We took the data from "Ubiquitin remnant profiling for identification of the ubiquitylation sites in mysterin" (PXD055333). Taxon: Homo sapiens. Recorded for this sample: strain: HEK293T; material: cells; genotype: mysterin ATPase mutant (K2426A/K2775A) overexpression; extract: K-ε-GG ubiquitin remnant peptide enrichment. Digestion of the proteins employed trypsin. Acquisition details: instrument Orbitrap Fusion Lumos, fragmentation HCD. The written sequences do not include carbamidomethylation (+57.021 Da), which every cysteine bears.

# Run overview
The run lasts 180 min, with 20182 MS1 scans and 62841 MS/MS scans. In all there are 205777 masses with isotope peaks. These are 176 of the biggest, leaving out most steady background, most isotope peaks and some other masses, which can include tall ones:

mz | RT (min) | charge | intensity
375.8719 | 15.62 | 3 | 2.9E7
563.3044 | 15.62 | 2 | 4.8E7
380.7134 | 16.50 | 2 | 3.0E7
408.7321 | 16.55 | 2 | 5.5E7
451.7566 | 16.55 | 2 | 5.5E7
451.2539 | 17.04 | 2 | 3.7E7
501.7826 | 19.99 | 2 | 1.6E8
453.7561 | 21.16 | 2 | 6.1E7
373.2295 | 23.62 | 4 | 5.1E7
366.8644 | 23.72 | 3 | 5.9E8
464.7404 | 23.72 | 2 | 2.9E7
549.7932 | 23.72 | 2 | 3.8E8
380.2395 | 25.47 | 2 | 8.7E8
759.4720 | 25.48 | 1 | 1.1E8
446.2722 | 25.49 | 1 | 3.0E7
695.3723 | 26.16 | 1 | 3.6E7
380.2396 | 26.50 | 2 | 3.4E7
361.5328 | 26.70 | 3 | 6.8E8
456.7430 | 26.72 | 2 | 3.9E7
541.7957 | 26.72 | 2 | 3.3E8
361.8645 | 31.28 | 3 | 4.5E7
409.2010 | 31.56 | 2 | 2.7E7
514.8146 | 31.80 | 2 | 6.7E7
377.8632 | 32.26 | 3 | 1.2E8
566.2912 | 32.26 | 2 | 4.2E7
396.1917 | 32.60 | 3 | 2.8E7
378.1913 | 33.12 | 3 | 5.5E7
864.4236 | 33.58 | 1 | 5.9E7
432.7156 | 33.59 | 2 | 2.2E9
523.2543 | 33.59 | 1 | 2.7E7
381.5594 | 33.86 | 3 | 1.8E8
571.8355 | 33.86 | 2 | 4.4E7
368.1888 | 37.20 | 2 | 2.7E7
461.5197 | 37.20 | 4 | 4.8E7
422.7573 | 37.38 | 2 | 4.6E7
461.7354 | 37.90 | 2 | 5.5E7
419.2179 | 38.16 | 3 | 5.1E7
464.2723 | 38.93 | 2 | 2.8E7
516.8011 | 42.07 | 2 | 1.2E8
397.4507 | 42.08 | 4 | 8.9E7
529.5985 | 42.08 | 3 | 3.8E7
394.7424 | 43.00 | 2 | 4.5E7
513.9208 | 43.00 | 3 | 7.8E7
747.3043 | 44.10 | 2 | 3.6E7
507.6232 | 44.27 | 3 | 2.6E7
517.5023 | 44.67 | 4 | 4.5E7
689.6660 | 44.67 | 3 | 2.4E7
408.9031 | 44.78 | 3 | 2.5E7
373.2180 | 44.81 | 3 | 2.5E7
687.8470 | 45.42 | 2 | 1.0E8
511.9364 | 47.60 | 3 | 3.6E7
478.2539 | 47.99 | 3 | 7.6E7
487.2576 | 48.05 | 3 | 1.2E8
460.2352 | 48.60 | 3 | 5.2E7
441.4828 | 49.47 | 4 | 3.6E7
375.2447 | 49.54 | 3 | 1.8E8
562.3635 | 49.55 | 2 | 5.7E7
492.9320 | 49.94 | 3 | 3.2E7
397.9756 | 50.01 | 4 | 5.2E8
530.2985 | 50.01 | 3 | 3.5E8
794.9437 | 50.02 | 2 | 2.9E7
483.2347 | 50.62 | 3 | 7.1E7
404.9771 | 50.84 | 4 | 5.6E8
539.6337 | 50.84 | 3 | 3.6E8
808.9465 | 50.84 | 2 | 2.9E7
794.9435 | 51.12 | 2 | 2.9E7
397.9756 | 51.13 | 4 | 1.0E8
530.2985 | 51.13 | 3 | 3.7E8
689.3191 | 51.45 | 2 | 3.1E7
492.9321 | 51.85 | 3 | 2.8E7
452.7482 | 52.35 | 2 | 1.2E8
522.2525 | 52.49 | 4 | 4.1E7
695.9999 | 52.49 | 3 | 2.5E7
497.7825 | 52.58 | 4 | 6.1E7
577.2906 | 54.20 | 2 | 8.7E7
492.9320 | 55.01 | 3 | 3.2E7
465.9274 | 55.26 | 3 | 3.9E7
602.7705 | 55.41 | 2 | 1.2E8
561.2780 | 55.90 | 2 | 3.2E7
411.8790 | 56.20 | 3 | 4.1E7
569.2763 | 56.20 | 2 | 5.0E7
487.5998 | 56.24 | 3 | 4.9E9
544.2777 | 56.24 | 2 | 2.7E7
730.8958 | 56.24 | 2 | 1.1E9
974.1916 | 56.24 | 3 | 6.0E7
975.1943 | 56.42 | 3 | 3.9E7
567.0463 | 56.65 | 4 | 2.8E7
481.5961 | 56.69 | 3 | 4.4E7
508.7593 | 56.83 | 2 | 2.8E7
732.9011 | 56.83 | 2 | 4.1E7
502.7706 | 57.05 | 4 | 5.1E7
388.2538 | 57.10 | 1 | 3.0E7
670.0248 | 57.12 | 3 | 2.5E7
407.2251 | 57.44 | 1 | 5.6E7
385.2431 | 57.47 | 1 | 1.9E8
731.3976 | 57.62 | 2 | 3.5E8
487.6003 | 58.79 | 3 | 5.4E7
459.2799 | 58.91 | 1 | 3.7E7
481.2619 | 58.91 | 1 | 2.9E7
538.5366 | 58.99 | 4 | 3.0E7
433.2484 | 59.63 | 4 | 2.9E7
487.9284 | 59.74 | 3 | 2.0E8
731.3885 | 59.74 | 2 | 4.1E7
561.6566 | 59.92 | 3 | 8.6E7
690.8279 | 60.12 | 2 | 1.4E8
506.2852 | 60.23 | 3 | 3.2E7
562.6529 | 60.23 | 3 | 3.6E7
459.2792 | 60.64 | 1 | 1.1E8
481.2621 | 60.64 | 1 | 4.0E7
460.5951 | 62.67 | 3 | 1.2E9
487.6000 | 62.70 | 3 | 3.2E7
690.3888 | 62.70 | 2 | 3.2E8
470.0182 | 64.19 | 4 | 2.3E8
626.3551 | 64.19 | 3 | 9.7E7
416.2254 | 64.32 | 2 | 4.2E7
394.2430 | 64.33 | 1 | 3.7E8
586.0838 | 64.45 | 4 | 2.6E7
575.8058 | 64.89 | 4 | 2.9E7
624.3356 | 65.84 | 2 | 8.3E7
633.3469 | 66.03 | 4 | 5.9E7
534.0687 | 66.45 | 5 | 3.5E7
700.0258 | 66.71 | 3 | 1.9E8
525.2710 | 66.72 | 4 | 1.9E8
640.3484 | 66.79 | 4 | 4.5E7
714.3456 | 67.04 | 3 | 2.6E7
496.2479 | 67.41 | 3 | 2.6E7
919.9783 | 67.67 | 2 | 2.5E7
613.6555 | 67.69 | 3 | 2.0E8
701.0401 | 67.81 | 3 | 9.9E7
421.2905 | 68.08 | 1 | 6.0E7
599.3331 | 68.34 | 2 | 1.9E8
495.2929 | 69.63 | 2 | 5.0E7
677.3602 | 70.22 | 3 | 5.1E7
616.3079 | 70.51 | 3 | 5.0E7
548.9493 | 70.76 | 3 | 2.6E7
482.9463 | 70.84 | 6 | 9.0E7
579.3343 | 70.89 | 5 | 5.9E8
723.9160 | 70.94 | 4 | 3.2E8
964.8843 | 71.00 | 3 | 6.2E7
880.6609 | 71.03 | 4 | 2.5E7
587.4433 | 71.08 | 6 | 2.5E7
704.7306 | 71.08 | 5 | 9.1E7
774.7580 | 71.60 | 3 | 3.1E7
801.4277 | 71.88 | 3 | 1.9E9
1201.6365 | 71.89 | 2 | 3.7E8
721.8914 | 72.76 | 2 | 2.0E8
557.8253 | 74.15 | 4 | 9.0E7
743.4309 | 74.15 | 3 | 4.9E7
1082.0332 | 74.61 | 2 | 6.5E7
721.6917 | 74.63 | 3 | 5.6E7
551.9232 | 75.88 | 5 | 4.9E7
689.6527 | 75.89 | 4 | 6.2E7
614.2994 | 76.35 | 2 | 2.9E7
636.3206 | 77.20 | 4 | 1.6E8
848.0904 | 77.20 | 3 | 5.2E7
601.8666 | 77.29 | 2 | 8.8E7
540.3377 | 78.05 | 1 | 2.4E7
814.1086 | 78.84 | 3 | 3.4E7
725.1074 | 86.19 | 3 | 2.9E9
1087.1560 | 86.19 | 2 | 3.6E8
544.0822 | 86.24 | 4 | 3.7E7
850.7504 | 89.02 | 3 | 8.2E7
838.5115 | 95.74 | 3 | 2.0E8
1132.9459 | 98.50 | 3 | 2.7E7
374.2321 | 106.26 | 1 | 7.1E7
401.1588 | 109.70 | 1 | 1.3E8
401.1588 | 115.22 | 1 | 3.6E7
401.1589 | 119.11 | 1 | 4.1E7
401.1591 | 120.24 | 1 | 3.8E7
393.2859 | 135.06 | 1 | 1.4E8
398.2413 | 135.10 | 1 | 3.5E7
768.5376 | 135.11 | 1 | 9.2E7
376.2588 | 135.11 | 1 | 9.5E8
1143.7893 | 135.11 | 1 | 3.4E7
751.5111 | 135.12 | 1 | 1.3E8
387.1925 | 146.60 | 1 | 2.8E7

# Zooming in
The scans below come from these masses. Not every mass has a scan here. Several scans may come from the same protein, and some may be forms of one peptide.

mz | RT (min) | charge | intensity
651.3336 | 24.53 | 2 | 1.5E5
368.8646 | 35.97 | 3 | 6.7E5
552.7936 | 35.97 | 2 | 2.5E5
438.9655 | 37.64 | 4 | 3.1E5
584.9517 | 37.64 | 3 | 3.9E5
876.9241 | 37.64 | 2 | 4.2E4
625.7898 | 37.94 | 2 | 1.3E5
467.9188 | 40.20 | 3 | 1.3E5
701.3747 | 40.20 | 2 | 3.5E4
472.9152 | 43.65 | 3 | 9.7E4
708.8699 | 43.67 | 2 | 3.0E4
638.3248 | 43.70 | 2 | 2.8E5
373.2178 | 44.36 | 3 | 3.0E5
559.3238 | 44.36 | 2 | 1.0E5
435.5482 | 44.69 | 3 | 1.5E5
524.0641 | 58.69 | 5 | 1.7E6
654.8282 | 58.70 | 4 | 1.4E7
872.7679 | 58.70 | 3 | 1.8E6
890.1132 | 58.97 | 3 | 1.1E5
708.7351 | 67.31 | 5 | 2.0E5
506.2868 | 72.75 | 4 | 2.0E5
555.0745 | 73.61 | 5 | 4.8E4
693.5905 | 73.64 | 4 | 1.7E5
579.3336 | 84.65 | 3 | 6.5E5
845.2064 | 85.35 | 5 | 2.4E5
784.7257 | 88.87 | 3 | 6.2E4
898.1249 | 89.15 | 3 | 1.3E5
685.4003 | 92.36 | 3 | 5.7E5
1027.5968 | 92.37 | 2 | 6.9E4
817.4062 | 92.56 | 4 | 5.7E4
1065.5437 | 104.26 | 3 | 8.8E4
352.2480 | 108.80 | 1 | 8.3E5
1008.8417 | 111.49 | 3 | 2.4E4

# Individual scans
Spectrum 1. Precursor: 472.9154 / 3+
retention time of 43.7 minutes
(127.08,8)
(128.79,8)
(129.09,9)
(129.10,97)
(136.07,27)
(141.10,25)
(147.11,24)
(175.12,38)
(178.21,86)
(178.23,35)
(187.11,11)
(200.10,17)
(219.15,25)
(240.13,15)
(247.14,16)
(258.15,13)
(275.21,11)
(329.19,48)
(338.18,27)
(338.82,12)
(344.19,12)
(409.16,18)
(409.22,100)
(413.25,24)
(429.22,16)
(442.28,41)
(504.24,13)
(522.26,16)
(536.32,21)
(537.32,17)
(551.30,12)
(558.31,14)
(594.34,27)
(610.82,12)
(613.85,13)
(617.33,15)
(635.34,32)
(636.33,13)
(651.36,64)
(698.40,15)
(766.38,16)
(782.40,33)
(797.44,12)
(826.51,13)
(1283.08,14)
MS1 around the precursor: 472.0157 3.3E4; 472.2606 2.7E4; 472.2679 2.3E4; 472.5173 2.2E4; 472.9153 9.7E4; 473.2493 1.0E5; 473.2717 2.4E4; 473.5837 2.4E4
Ions assigned: 175.12: y1 +R, 338.18: y2 +Y, 409.22: y3 +A, 651.36: y4 +K(+114.04), 782.40: y5 +M, 258.15: b2 +KE, 522.26: b4 +YT, 635.34: b5 +L, 766.38: b6 +M, 240.13: b2-H2O, 504.24: b4-H2O, 617.33: b5-H2O, 558.31: LMK(+114.04)A internal, 136.07: Imm-Y
Proposed sequence: KEYTLMK(+114.04)AYR (99%)
Protein: Claudin domain-containing protein 1 (CLDND1, Q9NY35)

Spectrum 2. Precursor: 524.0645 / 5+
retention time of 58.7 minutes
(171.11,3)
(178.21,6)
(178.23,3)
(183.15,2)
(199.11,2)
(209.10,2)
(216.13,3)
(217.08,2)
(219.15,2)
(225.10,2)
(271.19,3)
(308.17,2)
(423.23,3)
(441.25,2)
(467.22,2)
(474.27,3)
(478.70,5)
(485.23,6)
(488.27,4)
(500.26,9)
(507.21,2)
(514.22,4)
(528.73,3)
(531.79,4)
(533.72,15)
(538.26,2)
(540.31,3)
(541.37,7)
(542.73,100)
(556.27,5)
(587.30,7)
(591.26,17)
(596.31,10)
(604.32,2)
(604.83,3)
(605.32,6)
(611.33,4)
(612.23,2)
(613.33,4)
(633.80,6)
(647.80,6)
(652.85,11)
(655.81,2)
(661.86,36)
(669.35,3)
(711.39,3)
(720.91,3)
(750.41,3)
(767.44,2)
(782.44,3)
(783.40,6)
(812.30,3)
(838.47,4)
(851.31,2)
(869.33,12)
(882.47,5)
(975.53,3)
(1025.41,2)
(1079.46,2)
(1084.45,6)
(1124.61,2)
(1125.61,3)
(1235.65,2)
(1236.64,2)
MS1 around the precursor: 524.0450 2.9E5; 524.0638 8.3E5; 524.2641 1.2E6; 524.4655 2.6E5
Ions assigned: 485.23: y4, 556.27: y5 +A, 669.35: y6 +L, 783.40: y7 +N, 882.47: y8 +V, 1124.61: y9 +K(+114.04), 613.33: y10++ +T, 661.86: y11++ +P, 216.13: b2 +SK, 478.70: b8++, 514.22: b9++ +A, 1084.45: b10 +G, 542.73: b10++, 591.26: b11++ +P, 647.80: b12++ +L, 467.22: y4-H2O, 538.26: y5-H2O, 604.32: y10-H2O++, 652.85: y11-H2O++, 199.11: b2-NH3, 533.72: b10-H2O++, 209.10: AH internal, 217.08: SE internal, 225.10: HS internal, 423.23: PTK(+114.04)-H2O internal, 441.25: PTK(+114.04) internal, 540.31: PTK(+114.04)V internal, 767.44: PTK(+114.04)VNL internal, 1125.61: y9 M+1
Proposed sequence: SKTEDHEEAGPLPTK(+114.04)VNLAHSEI (99%)
Protein: Transmembrane protein 59 (TMEM59, Q9BXS4)

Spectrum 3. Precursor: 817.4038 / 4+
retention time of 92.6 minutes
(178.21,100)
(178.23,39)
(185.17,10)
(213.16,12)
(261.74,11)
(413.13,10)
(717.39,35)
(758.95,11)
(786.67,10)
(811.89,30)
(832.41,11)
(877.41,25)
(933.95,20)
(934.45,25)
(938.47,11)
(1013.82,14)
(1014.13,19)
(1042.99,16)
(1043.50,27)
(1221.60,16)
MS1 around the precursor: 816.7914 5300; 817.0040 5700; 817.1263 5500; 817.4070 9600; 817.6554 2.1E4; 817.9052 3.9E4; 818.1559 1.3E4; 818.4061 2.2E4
Ions assigned: 717.39: y7, 832.41: y8 +D, 811.89: y15++, 877.41: y16++ +M, 933.95: y17++ +I, 1042.99: y19++ +SM, 213.16: b2 +VL, 185.17: a2, 934.45: y17++ M+1, 1043.50: y19++ M+1
Proposed sequence: VLQDWNALK(+114.04)SMIMFGSQENKDPLSASSR (90%)
Protein: E3 ubiquitin-protein ligase UBR5 (UBR5, O95071)

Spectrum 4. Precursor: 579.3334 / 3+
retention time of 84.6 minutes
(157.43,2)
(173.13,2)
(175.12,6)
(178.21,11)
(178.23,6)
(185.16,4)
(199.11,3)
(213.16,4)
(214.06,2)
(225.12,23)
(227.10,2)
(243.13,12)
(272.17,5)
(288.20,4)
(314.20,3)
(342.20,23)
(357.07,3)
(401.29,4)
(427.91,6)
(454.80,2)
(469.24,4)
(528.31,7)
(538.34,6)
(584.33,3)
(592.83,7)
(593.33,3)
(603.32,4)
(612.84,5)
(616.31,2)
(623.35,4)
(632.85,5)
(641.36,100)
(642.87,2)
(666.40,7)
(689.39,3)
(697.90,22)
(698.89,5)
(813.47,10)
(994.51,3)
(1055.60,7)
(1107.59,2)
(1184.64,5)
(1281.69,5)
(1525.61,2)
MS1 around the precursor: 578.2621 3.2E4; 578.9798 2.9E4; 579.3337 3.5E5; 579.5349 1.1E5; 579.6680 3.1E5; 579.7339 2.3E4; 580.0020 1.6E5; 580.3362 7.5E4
Ions assigned: 175.12: y1 +R, 288.20: y2 +L, 401.29: y3 +I, 538.34: y4 +H, 666.40: y5 +Q, 813.47: y6 +F, 1055.60: y7 +K(+114.04), 528.31: y7++, 1184.64: y8 +E, 592.83: y8++, 1281.69: y9 +P, 641.36: y9++, 697.90: y10++ +I, 243.13: b2 +(+42.01)-SL, 342.20: b3 +V, 689.39: y10-NH3++, 225.12: b2-H2O, 314.20: a3, 185.16: LV-CO internal, 199.11: PE-CO internal, 213.16: LV internal, 227.10: PE internal, 469.24: PEK(+114.04) internal, 616.31: PEK(+114.04)F internal
Proposed sequence: (+42.01)-SLVIPEK(+114.04)FQHILR (99%)
Protein: Small ribosomal subunit protein uS13 (RPS18, P62269)

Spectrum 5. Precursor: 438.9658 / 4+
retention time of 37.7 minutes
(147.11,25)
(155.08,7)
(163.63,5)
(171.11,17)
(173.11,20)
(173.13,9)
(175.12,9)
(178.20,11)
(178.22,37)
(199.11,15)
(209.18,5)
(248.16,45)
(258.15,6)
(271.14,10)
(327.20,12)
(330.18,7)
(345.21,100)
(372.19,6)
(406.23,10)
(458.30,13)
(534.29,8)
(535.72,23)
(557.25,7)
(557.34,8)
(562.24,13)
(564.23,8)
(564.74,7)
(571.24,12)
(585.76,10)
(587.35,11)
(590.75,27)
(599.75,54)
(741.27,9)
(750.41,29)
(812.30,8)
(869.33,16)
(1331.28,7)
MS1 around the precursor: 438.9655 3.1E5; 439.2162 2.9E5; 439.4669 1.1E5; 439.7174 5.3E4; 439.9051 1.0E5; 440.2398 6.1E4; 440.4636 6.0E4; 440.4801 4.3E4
Ions assigned: 147.11: y1 +K, 248.16: y2 +T, 345.21: y3 +P, 173.11: y3++, 458.30: y4 +L, 330.18: b2 +SK(+114.04), 535.72: b8++, 571.24: b9++ +A, 599.75: b10++ +G, 327.20: y3-H2O, 562.24: b9-H2O++, 590.75: b10-H2O++, 155.08: GP internal, 171.11: PT-CO internal, 199.11: PT internal
Proposed sequence: SK(+114.04)TEDHEEAGPLPTK (99%)
Protein: Transmembrane protein 59 (TMEM59, Q9BXS4)

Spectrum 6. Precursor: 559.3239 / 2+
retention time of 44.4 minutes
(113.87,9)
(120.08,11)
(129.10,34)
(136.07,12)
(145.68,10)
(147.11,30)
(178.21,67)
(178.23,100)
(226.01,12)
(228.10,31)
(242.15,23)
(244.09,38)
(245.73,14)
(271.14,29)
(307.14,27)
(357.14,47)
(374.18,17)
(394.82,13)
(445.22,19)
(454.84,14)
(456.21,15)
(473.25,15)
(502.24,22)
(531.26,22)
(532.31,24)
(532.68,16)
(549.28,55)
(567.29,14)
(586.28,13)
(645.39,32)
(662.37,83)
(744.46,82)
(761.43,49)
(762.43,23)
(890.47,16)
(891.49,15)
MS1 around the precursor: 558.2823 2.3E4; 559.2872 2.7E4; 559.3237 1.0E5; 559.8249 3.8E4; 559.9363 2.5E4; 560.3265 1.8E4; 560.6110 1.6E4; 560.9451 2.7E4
Ions assigned: 147.11: y1 +K, 532.31: y5, 645.39: y6 +I, 744.46: y7 +V, 374.18: b2 +MK(+114.04), 473.25: b3 +V, 129.10: y1-H2O
Proposed sequence: MK(+114.04)VINTGIK (98%)
Protein: RNA cytosine C(5)-methyltransferase NSUN2 (NSUN2, Q08J23)

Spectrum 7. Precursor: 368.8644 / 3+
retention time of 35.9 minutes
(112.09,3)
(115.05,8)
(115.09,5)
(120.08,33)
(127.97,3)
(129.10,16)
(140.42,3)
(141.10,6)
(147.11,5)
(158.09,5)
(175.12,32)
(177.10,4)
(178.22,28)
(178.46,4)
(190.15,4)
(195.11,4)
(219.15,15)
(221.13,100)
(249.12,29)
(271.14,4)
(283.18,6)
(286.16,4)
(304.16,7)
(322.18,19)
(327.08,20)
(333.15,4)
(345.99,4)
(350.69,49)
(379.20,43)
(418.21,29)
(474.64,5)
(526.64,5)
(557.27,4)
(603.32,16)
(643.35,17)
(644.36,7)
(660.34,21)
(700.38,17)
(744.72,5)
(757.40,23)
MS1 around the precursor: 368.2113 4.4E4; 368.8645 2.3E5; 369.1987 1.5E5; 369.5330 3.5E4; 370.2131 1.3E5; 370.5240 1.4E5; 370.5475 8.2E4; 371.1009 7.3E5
Ions assigned: 175.12: y1 +R, 304.16: y2 +E, 418.21: y3 +N, 660.34: y4 +K(+114.04), 757.40: y5 +P, 379.20: y5++, 249.12: b2 +TF, 158.09: y1-NH3, 221.13: a2, 112.09: Imm-R-NH3, 120.08: Imm-F
Proposed sequence: TFVPK(+114.04)NER (99%)
Protein: RNA cytosine C(5)-methyltransferase NSUN2 (NSUN2, Q08J23)

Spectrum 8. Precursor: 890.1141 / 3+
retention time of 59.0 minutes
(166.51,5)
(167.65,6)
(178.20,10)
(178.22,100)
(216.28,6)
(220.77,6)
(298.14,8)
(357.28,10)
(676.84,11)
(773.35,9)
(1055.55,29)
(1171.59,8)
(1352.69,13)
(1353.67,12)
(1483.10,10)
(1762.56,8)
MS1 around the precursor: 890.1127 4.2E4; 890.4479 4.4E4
Ions assigned: 1055.55: y10, 1352.69: y13 +PEA, 676.84: y13++, 1171.59: b10, 298.14: PEA internal
Proposed sequence: K(+114.04)ELQAEATVSGSPEAPGTNVVSEPR as its M+1 isotope (60%)
Protein: UBX domain-containing protein 6 (UBXN6, Q9BZV1), if the peptide is right

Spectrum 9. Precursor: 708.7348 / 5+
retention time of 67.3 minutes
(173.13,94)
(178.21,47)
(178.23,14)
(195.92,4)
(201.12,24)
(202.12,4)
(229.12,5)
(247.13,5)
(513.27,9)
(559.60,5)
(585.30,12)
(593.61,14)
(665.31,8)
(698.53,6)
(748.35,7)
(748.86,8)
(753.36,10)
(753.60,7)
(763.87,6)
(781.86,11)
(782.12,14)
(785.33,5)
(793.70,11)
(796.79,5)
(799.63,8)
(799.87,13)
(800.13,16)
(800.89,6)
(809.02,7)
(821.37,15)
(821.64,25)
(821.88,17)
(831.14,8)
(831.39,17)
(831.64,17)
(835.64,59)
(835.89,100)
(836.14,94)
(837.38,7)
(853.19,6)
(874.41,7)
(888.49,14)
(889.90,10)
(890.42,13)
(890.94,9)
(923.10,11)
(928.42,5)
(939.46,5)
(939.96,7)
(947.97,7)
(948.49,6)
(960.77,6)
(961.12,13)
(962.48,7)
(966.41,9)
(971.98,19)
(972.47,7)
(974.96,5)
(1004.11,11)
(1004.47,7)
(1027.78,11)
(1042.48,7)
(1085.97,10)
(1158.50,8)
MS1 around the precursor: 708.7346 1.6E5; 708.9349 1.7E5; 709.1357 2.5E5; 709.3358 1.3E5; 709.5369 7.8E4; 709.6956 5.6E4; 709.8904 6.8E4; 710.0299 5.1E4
Ions assigned: 888.49: y9, 513.27: y10++ +H, 585.30: y12++ +SG, 763.87: y16++, 821.37: y17++ +D, 889.90: y18++ +H, 593.61: y18+++, 939.46: y19++ +V, 974.96: y20++ +A, 923.10: y25+++, 201.12: b2 +SL, 173.13: a2, 939.96: y19++ M+1
Proposed sequence: SLGSADELFK(+114.04)HYEAVHDAGNDSGHGGESNLALK (90%)
Protein: Early endosome antigen 1 (EEA1, Q15075)

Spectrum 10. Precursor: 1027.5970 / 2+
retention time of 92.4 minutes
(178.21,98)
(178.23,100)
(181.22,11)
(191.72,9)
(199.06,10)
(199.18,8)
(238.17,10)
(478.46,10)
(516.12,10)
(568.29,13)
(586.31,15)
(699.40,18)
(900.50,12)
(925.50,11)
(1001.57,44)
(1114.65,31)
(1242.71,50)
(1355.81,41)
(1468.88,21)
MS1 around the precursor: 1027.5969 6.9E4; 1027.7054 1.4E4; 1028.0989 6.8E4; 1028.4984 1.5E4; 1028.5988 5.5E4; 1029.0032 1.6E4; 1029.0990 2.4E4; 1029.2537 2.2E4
Ions assigned: 1001.57: y7, 1114.65: y8 +L, 1242.71: y9 +Q, 1355.81: y10 +L, 1468.88: y11 +L, 586.31: b5, 699.40: b6 +L, 568.29: b5-H2O, 199.18: a2
Proposed sequence: LIETELLQLTQLELK(+114.04)R (90%)
Protein: E3 ubiquitin-protein ligase LRSAM1 (LRSAM1, Q6UWE0)

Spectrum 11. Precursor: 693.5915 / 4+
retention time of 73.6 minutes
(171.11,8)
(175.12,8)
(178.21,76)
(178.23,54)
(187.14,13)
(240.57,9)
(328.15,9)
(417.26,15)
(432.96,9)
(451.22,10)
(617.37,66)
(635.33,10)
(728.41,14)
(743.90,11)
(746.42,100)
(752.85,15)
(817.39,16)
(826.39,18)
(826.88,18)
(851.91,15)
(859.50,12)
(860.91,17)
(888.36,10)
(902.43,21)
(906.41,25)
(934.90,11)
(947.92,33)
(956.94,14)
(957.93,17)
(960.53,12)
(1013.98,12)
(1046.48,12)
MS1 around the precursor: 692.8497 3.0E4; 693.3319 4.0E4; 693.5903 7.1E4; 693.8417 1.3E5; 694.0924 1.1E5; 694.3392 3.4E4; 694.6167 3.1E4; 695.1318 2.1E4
Ions assigned: 175.12: y1 +R, 417.26: y2 +K(+114.04), 617.37: y4 +SL, 746.42: y5 +E, 859.50: y6 +L, 960.53: y7 +T, 451.22: b4, 752.85: b15++, 826.39: b16++ +F, 906.41: b17++ +C, 956.94: b18++ +T, 728.41: y5-H2O, 817.39: b16-H2O++, 947.92: b18-H2O++
Proposed sequence: EAIHALSSSEDGGHIFCTLESLK(+114.04)R (90%)
Protein: Telomere length regulation protein TEL2 homolog (TELO2, Q9Y4R8)

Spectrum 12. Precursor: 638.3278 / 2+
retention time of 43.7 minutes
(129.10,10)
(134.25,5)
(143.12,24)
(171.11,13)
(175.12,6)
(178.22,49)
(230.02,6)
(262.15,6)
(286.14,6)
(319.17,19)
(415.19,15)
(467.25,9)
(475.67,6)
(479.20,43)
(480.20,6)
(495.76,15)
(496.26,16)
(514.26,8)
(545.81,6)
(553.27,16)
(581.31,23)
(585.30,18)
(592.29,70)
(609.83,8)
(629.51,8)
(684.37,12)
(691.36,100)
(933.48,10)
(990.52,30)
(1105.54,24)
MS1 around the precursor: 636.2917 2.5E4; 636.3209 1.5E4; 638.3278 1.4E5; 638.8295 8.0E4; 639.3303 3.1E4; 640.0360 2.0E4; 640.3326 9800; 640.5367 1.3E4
Ions assigned: 175.12: y1 +R, 262.15: y2 +S, 319.17: y3 +G, 479.20: y4 +C, 592.29: y5 +I, 691.36: y6 +V, 467.25: y7++ +K(+114.04), 990.52: y8 +G, 495.76: y8++, 1105.54: y9 +D, 553.27: y9++, 171.11: b2 +GL, 286.14: b3 +D, 585.30: b5 +GK(+114.04), 684.37: b6 +V, 143.12: a2, 415.19: DGK(+114.04) internal, 514.26: DGK(+114.04)V internal, 496.26: y8++ M+1
Proposed sequence: GLDGK(+114.04)VICGSR (99%)
Protein: Serine/arginine-rich splicing factor 7 (SRSF7, Q16629)

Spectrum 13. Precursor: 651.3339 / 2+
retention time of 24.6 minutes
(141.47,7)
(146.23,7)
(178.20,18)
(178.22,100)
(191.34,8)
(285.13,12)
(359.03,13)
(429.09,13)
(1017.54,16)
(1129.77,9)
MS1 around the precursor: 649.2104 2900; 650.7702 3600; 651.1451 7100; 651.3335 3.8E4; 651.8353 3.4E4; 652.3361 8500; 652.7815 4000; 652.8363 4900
Ions assigned: 1017.54: y9, 285.13: b2 +FH
Proposed sequence: FHGTVK(+114.04)AENGK (55%)
Protein: Glyceraldehyde-3-phosphate dehydrogenase (GAPDH, P04406), if the peptide is right

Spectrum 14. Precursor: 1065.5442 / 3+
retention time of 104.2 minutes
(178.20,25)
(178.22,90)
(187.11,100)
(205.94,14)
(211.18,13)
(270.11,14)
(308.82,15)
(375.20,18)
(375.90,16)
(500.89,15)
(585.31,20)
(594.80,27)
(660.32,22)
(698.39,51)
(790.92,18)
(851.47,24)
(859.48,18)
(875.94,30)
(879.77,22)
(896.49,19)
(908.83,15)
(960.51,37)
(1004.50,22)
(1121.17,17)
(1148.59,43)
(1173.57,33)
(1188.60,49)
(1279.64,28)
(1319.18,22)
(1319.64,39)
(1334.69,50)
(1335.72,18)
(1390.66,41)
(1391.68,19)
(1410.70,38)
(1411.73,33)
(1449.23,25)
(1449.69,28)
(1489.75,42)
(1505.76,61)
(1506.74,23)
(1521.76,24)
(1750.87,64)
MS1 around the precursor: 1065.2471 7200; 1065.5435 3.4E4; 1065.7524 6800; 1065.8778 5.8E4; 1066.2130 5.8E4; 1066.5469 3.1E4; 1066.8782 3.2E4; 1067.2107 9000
Ions assigned: 859.48: y6, 960.51: y7 +T, 1334.69: y10 +FNL, 1750.87: y14, 875.94: y14++, 1410.70: y24++, 375.20: b3 +VFQ, 585.31: y9-H2O++
Proposed sequence: VFQPSPLASQFELPGDFFNLTAEEIK(+114.04)R (60%)
Protein: UBX domain-containing protein 6 (UBXN6, Q9BZV1), if the peptide is right

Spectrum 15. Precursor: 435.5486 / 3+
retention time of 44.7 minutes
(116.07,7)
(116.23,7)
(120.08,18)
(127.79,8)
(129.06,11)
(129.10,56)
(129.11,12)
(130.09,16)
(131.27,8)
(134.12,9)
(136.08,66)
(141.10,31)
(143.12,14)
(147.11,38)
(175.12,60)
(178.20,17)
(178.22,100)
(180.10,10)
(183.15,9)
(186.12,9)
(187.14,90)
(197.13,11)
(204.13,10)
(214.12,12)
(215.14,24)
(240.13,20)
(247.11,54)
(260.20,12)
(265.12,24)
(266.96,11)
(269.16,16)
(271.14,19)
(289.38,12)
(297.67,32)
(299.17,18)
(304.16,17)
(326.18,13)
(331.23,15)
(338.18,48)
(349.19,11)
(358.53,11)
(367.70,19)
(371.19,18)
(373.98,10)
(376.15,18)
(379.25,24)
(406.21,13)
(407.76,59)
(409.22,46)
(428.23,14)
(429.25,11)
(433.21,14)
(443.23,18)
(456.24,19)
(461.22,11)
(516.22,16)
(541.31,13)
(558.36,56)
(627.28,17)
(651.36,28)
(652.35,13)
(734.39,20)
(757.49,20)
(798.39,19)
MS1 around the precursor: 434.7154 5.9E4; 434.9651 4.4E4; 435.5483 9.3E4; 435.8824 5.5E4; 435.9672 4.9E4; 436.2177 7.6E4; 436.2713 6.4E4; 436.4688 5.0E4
Relative to scan 1, this peptide measures about 112.10 Da lighter. Recurring here: scan 1's y1, y2, y3 and y4.
Ions assigned: 175.12: y1 +R, 338.18: y2 +Y, 409.22: y3 +A, 651.36: y4 +K(+114.04), 326.18: y4++, 798.39: y5 +M(+15.99), 456.24: y6++ +L, 376.15: b3-H2O, 265.12: a2, 129.11: Imm-R, 136.08: Imm-Y
Proposed sequence: EYTLM(+15.99)K(+114.04)AYR (99%)
Protein: Claudin domain-containing protein 1 (CLDND1, Q9NY35)

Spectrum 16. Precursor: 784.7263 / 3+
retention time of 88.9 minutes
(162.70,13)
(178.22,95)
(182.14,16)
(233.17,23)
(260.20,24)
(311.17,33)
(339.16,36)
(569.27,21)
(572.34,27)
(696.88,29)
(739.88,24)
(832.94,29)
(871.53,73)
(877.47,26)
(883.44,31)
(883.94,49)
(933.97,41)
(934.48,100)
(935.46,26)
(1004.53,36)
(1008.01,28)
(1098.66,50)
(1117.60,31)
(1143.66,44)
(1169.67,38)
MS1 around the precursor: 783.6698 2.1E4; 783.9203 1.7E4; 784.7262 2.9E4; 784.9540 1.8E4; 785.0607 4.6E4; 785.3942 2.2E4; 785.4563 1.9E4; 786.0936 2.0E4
Ions assigned: 1004.53: y8, 1117.60: y9 +L, 739.88: y12++ +SHH, 832.94: y13++ +W, 883.44: y14++ +T, 933.97: y15++ +T, 339.16: b3 +(-17.03)-QNL, 569.27: b5-H2O, 311.17: a3, 883.94: y14++ M+1
Proposed sequence: (-17.03)-QNLFTTWSHHLQQANIQFR (90%)
Protein: Cytoplasmic dynein 1 heavy chain 1 (DYNC1H1, Q14204)

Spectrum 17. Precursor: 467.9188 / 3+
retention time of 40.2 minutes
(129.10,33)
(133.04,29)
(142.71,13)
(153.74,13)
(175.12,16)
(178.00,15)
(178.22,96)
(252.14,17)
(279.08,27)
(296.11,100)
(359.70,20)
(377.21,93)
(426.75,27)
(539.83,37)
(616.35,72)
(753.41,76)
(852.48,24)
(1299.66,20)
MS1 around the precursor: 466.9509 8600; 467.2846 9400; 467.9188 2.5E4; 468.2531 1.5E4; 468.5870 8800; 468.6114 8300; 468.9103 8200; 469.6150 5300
Ions assigned: 175.12: y1 +R, 616.35: y4 +QAK(+114.04), 753.41: y5 +H, 377.21: y5++, 852.48: y6 +V, 426.75: y6++, 539.83: y8++ +LL, 133.04: a1, 296.11: a2
Proposed sequence: CYLLVHQAK(+114.04)R (99%)
Protein: RNA cytosine C(5)-methyltransferase NSUN2 (NSUN2, Q08J23)

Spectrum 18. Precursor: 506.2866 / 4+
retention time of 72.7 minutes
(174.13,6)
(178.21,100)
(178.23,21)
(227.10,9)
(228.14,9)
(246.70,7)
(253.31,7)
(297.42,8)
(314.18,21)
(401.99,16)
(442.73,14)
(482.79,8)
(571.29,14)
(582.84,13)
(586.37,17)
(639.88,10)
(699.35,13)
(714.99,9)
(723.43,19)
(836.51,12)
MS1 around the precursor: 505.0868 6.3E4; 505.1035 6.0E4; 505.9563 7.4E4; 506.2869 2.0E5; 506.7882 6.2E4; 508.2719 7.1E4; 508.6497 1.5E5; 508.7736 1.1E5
Ions assigned: 586.37: y5, 723.43: y6 +H, 836.51: y7 +L, 482.79: y8++ +Q, 582.84: y10++ +SL, 639.88: y11++ +N
Proposed sequence: K(+114.04)WTTLNSLQLHGLQLR (90%)
Protein: RNA cytosine C(5)-methyltransferase NSUN2 (NSUN2, Q08J23)

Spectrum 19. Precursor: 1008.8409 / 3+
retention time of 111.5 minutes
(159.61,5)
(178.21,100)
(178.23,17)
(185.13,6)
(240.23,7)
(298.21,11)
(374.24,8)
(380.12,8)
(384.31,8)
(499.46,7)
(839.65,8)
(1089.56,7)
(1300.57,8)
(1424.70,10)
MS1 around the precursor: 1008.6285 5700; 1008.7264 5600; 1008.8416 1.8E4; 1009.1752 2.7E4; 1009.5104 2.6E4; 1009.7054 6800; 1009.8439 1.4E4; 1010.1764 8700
Ions assigned: 374.24: y3 +VQK, 1089.56: y8, 1424.70: y11 +FTS, 185.13: b2 +LA, 298.21: b3 +L
Proposed sequence: LALMLNDMELVEDIFTSCK(+114.04)DVVVQK (60%)
Protein: 26S proteasome non-ATPase regulatory subunit 2 (PSMD2, Q13200), if the peptide is right

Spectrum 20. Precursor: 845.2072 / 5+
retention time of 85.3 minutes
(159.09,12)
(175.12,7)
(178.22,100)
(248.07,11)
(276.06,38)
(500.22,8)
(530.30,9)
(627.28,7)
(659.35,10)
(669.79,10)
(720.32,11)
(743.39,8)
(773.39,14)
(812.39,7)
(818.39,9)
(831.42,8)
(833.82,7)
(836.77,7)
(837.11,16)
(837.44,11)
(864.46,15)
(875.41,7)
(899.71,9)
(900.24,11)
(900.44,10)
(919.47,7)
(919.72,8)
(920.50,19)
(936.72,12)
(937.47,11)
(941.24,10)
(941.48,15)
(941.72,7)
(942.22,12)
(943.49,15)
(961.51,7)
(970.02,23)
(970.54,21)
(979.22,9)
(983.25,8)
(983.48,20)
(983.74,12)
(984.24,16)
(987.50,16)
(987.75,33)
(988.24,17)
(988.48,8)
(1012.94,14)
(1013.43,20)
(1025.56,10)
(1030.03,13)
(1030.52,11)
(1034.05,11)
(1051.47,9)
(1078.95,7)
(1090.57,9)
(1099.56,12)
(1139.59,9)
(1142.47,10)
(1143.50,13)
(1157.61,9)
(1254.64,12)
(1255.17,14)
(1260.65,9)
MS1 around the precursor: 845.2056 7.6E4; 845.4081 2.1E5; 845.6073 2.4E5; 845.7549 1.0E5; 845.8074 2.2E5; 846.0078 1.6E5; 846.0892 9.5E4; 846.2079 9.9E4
Ions assigned: 175.12: y1 +R, 530.30: y4 +NQL, 659.35: y5 +E, 773.39: y6 +N, 943.49: y8 +GL, 1090.57: y9 +F, 1260.65: y11 +GL, 920.50: y15++, 970.02: y16++ +V, 1034.05: y17++ +Q, 1099.56: y18++ +M, 1254.64: y21++ +PVN, 836.77: y21+++, 276.06: b2 +DC, 1012.94: b17++, 1142.47: b19++ +MQ, 961.51: y16-NH3++, 1025.56: y17-NH3++, 248.07: a2, 159.09: Imm-W
Proposed sequence: DCWSTCTLSHDIHTPVNMQVLK(+114.04)SHGLFGLNENQLR (90%)
Protein: Zinc finger CCCH-type antiviral protein 1-like (ZC3HAV1L, Q96H79)

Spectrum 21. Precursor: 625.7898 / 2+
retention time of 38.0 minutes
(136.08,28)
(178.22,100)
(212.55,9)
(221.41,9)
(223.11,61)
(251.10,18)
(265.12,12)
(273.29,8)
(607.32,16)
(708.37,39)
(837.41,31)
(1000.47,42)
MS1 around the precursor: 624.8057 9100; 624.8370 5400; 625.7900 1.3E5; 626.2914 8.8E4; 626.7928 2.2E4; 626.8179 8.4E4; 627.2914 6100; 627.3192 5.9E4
Ions assigned: 607.32: y4, 708.37: y5 +T, 837.41: y6 +E, 1000.47: y7 +Y, 251.10: b2 +SY, 223.11: a2, 136.08: Imm-Y
Proposed sequence: SYYETSK(+114.04)MK (80%); or SYYETSKMK(+114.04) (20%)
The peaks do not settle the modification site.
Protein: Melanoma-associated antigen D2 (MAGED2, Q9UNF1)

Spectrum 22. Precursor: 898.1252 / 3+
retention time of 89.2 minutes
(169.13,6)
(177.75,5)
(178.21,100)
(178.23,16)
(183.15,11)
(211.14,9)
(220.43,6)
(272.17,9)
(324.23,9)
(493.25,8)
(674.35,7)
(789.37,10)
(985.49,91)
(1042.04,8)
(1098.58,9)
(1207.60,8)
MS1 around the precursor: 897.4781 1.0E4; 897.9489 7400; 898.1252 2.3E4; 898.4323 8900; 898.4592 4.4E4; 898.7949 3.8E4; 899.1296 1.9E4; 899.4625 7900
Ions assigned: 674.35: y5, 789.37: y6 +D, 985.49: y8 +PV, 493.25: y8++, 1098.58: y9 +I, 211.14: b2 +PI, 324.23: b3 +L, 183.15: a2
Proposed sequence: PILYSNWLSK(+114.04)DYIPVDQEELR (90%)
Protein: Cytoplasmic dynein 1 heavy chain 1 (DYNC1H1, Q14204)

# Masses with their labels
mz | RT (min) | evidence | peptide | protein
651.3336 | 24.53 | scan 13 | FHGTVK(+114.04)AENGK (uncertain) | GAPDH, if the peptide is right
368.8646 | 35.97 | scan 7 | TFVPK(+114.04)NER | NSUN2
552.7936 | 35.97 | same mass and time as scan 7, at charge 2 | TFVPK(+114.04)NER | NSUN2
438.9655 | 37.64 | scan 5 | SK(+114.04)TEDHEEAGPLPTK | TMEM59
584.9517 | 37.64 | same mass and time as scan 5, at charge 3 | SK(+114.04)TEDHEEAGPLPTK | TMEM59
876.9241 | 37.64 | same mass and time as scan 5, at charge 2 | SK(+114.04)TEDHEEAGPLPTK | TMEM59
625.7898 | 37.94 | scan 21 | SYYETSK(+114.04)MK (site uncertain) | MAGED2
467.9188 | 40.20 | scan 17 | CYLLVHQAK(+114.04)R | NSUN2
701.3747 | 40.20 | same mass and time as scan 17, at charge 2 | CYLLVHQAK(+114.04)R | NSUN2
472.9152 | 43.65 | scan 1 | KEYTLMK(+114.04)AYR | CLDND1
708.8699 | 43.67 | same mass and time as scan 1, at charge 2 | KEYTLMK(+114.04)AYR | CLDND1
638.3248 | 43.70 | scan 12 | GLDGK(+114.04)VICGSR | SRSF7
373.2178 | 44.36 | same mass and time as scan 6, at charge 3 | MK(+114.04)VINTGIK | NSUN2
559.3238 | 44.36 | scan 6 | MK(+114.04)VINTGIK | NSUN2
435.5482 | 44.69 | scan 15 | EYTLM(+15.99)K(+114.04)AYR | CLDND1
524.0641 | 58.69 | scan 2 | SKTEDHEEAGPLPTK(+114.04)VNLAHSEI | TMEM59
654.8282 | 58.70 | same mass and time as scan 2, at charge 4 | SKTEDHEEAGPLPTK(+114.04)VNLAHSEI | TMEM59
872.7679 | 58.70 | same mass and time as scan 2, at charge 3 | SKTEDHEEAGPLPTK(+114.04)VNLAHSEI | TMEM59
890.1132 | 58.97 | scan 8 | K(+114.04)ELQAEATVSGSPEAPGTNVVSEPR as its M+1 isotope (uncertain) | UBXN6, if the peptide is right
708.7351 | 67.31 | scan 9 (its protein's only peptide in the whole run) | SLGSADELFK(+114.04)HYEAVHDAGNDSGHGGESNLALK | EEA1 (rests on one peptide)
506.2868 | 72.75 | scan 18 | K(+114.04)WTTLNSLQLHGLQLR | NSUN2
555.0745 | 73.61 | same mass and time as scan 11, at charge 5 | EAIHALSSSEDGGHIFCTLESLK(+114.04)R | TELO2
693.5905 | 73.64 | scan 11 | EAIHALSSSEDGGHIFCTLESLK(+114.04)R | TELO2
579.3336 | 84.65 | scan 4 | (+42.01)-SLVIPEK(+114.04)FQHILR | RPS18
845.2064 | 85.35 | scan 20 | DCWSTCTLSHDIHTPVNMQVLK(+114.04)SHGLFGLNENQLR | ZC3HAV1L
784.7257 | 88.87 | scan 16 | (-17.03)-QNLFTTWSHHLQQANIQFR | DYNC1H1
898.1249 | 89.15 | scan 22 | PILYSNWLSK(+114.04)DYIPVDQEELR | DYNC1H1
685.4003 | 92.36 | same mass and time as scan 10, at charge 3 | LIETELLQLTQLELK(+114.04)R | LRSAM1
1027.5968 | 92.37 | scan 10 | LIETELLQLTQLELK(+114.04)R | LRSAM1
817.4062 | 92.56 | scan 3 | VLQDWNALK(+114.04)SMIMFGSQENKDPLSASSR | UBR5
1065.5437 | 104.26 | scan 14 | VFQPSPLASQFELPGDFFNLTAEEIK(+114.04)R (uncertain) | UBXN6, if the peptide is right
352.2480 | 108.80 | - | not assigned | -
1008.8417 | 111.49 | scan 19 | LALMLNDMELVEDIFTSCK(+114.04)DVVVQK (uncertain) | PSMD2, if the peptide is right

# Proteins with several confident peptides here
- Scans 1 and 15: 2 peptides of Claudin domain-containing protein 1 (CLDND1, Q9NY35). These scans cover residues 242-251 of its 253 residues.
- Scans 2 and 5: 2 peptides of Transmembrane protein 59 (TMEM59, Q9BXS4). These scans cover residues 301-323 of its 323 residues.
- Scans 6, 7, 17 and 18: 4 peptides of RNA cytosine C(5)-methyltransferase NSUN2 (NSUN2, Q08J23). These scans cover residues 221-230, 286-301, 578-586 and 688-695 of its 767 residues.
- Scans 16 and 22: 2 peptides of Cytoplasmic dynein 1 heavy chain 1 (DYNC1H1, Q14204). These scans cover residues 2870-2890 and 3526-3544 of its 4646 residues.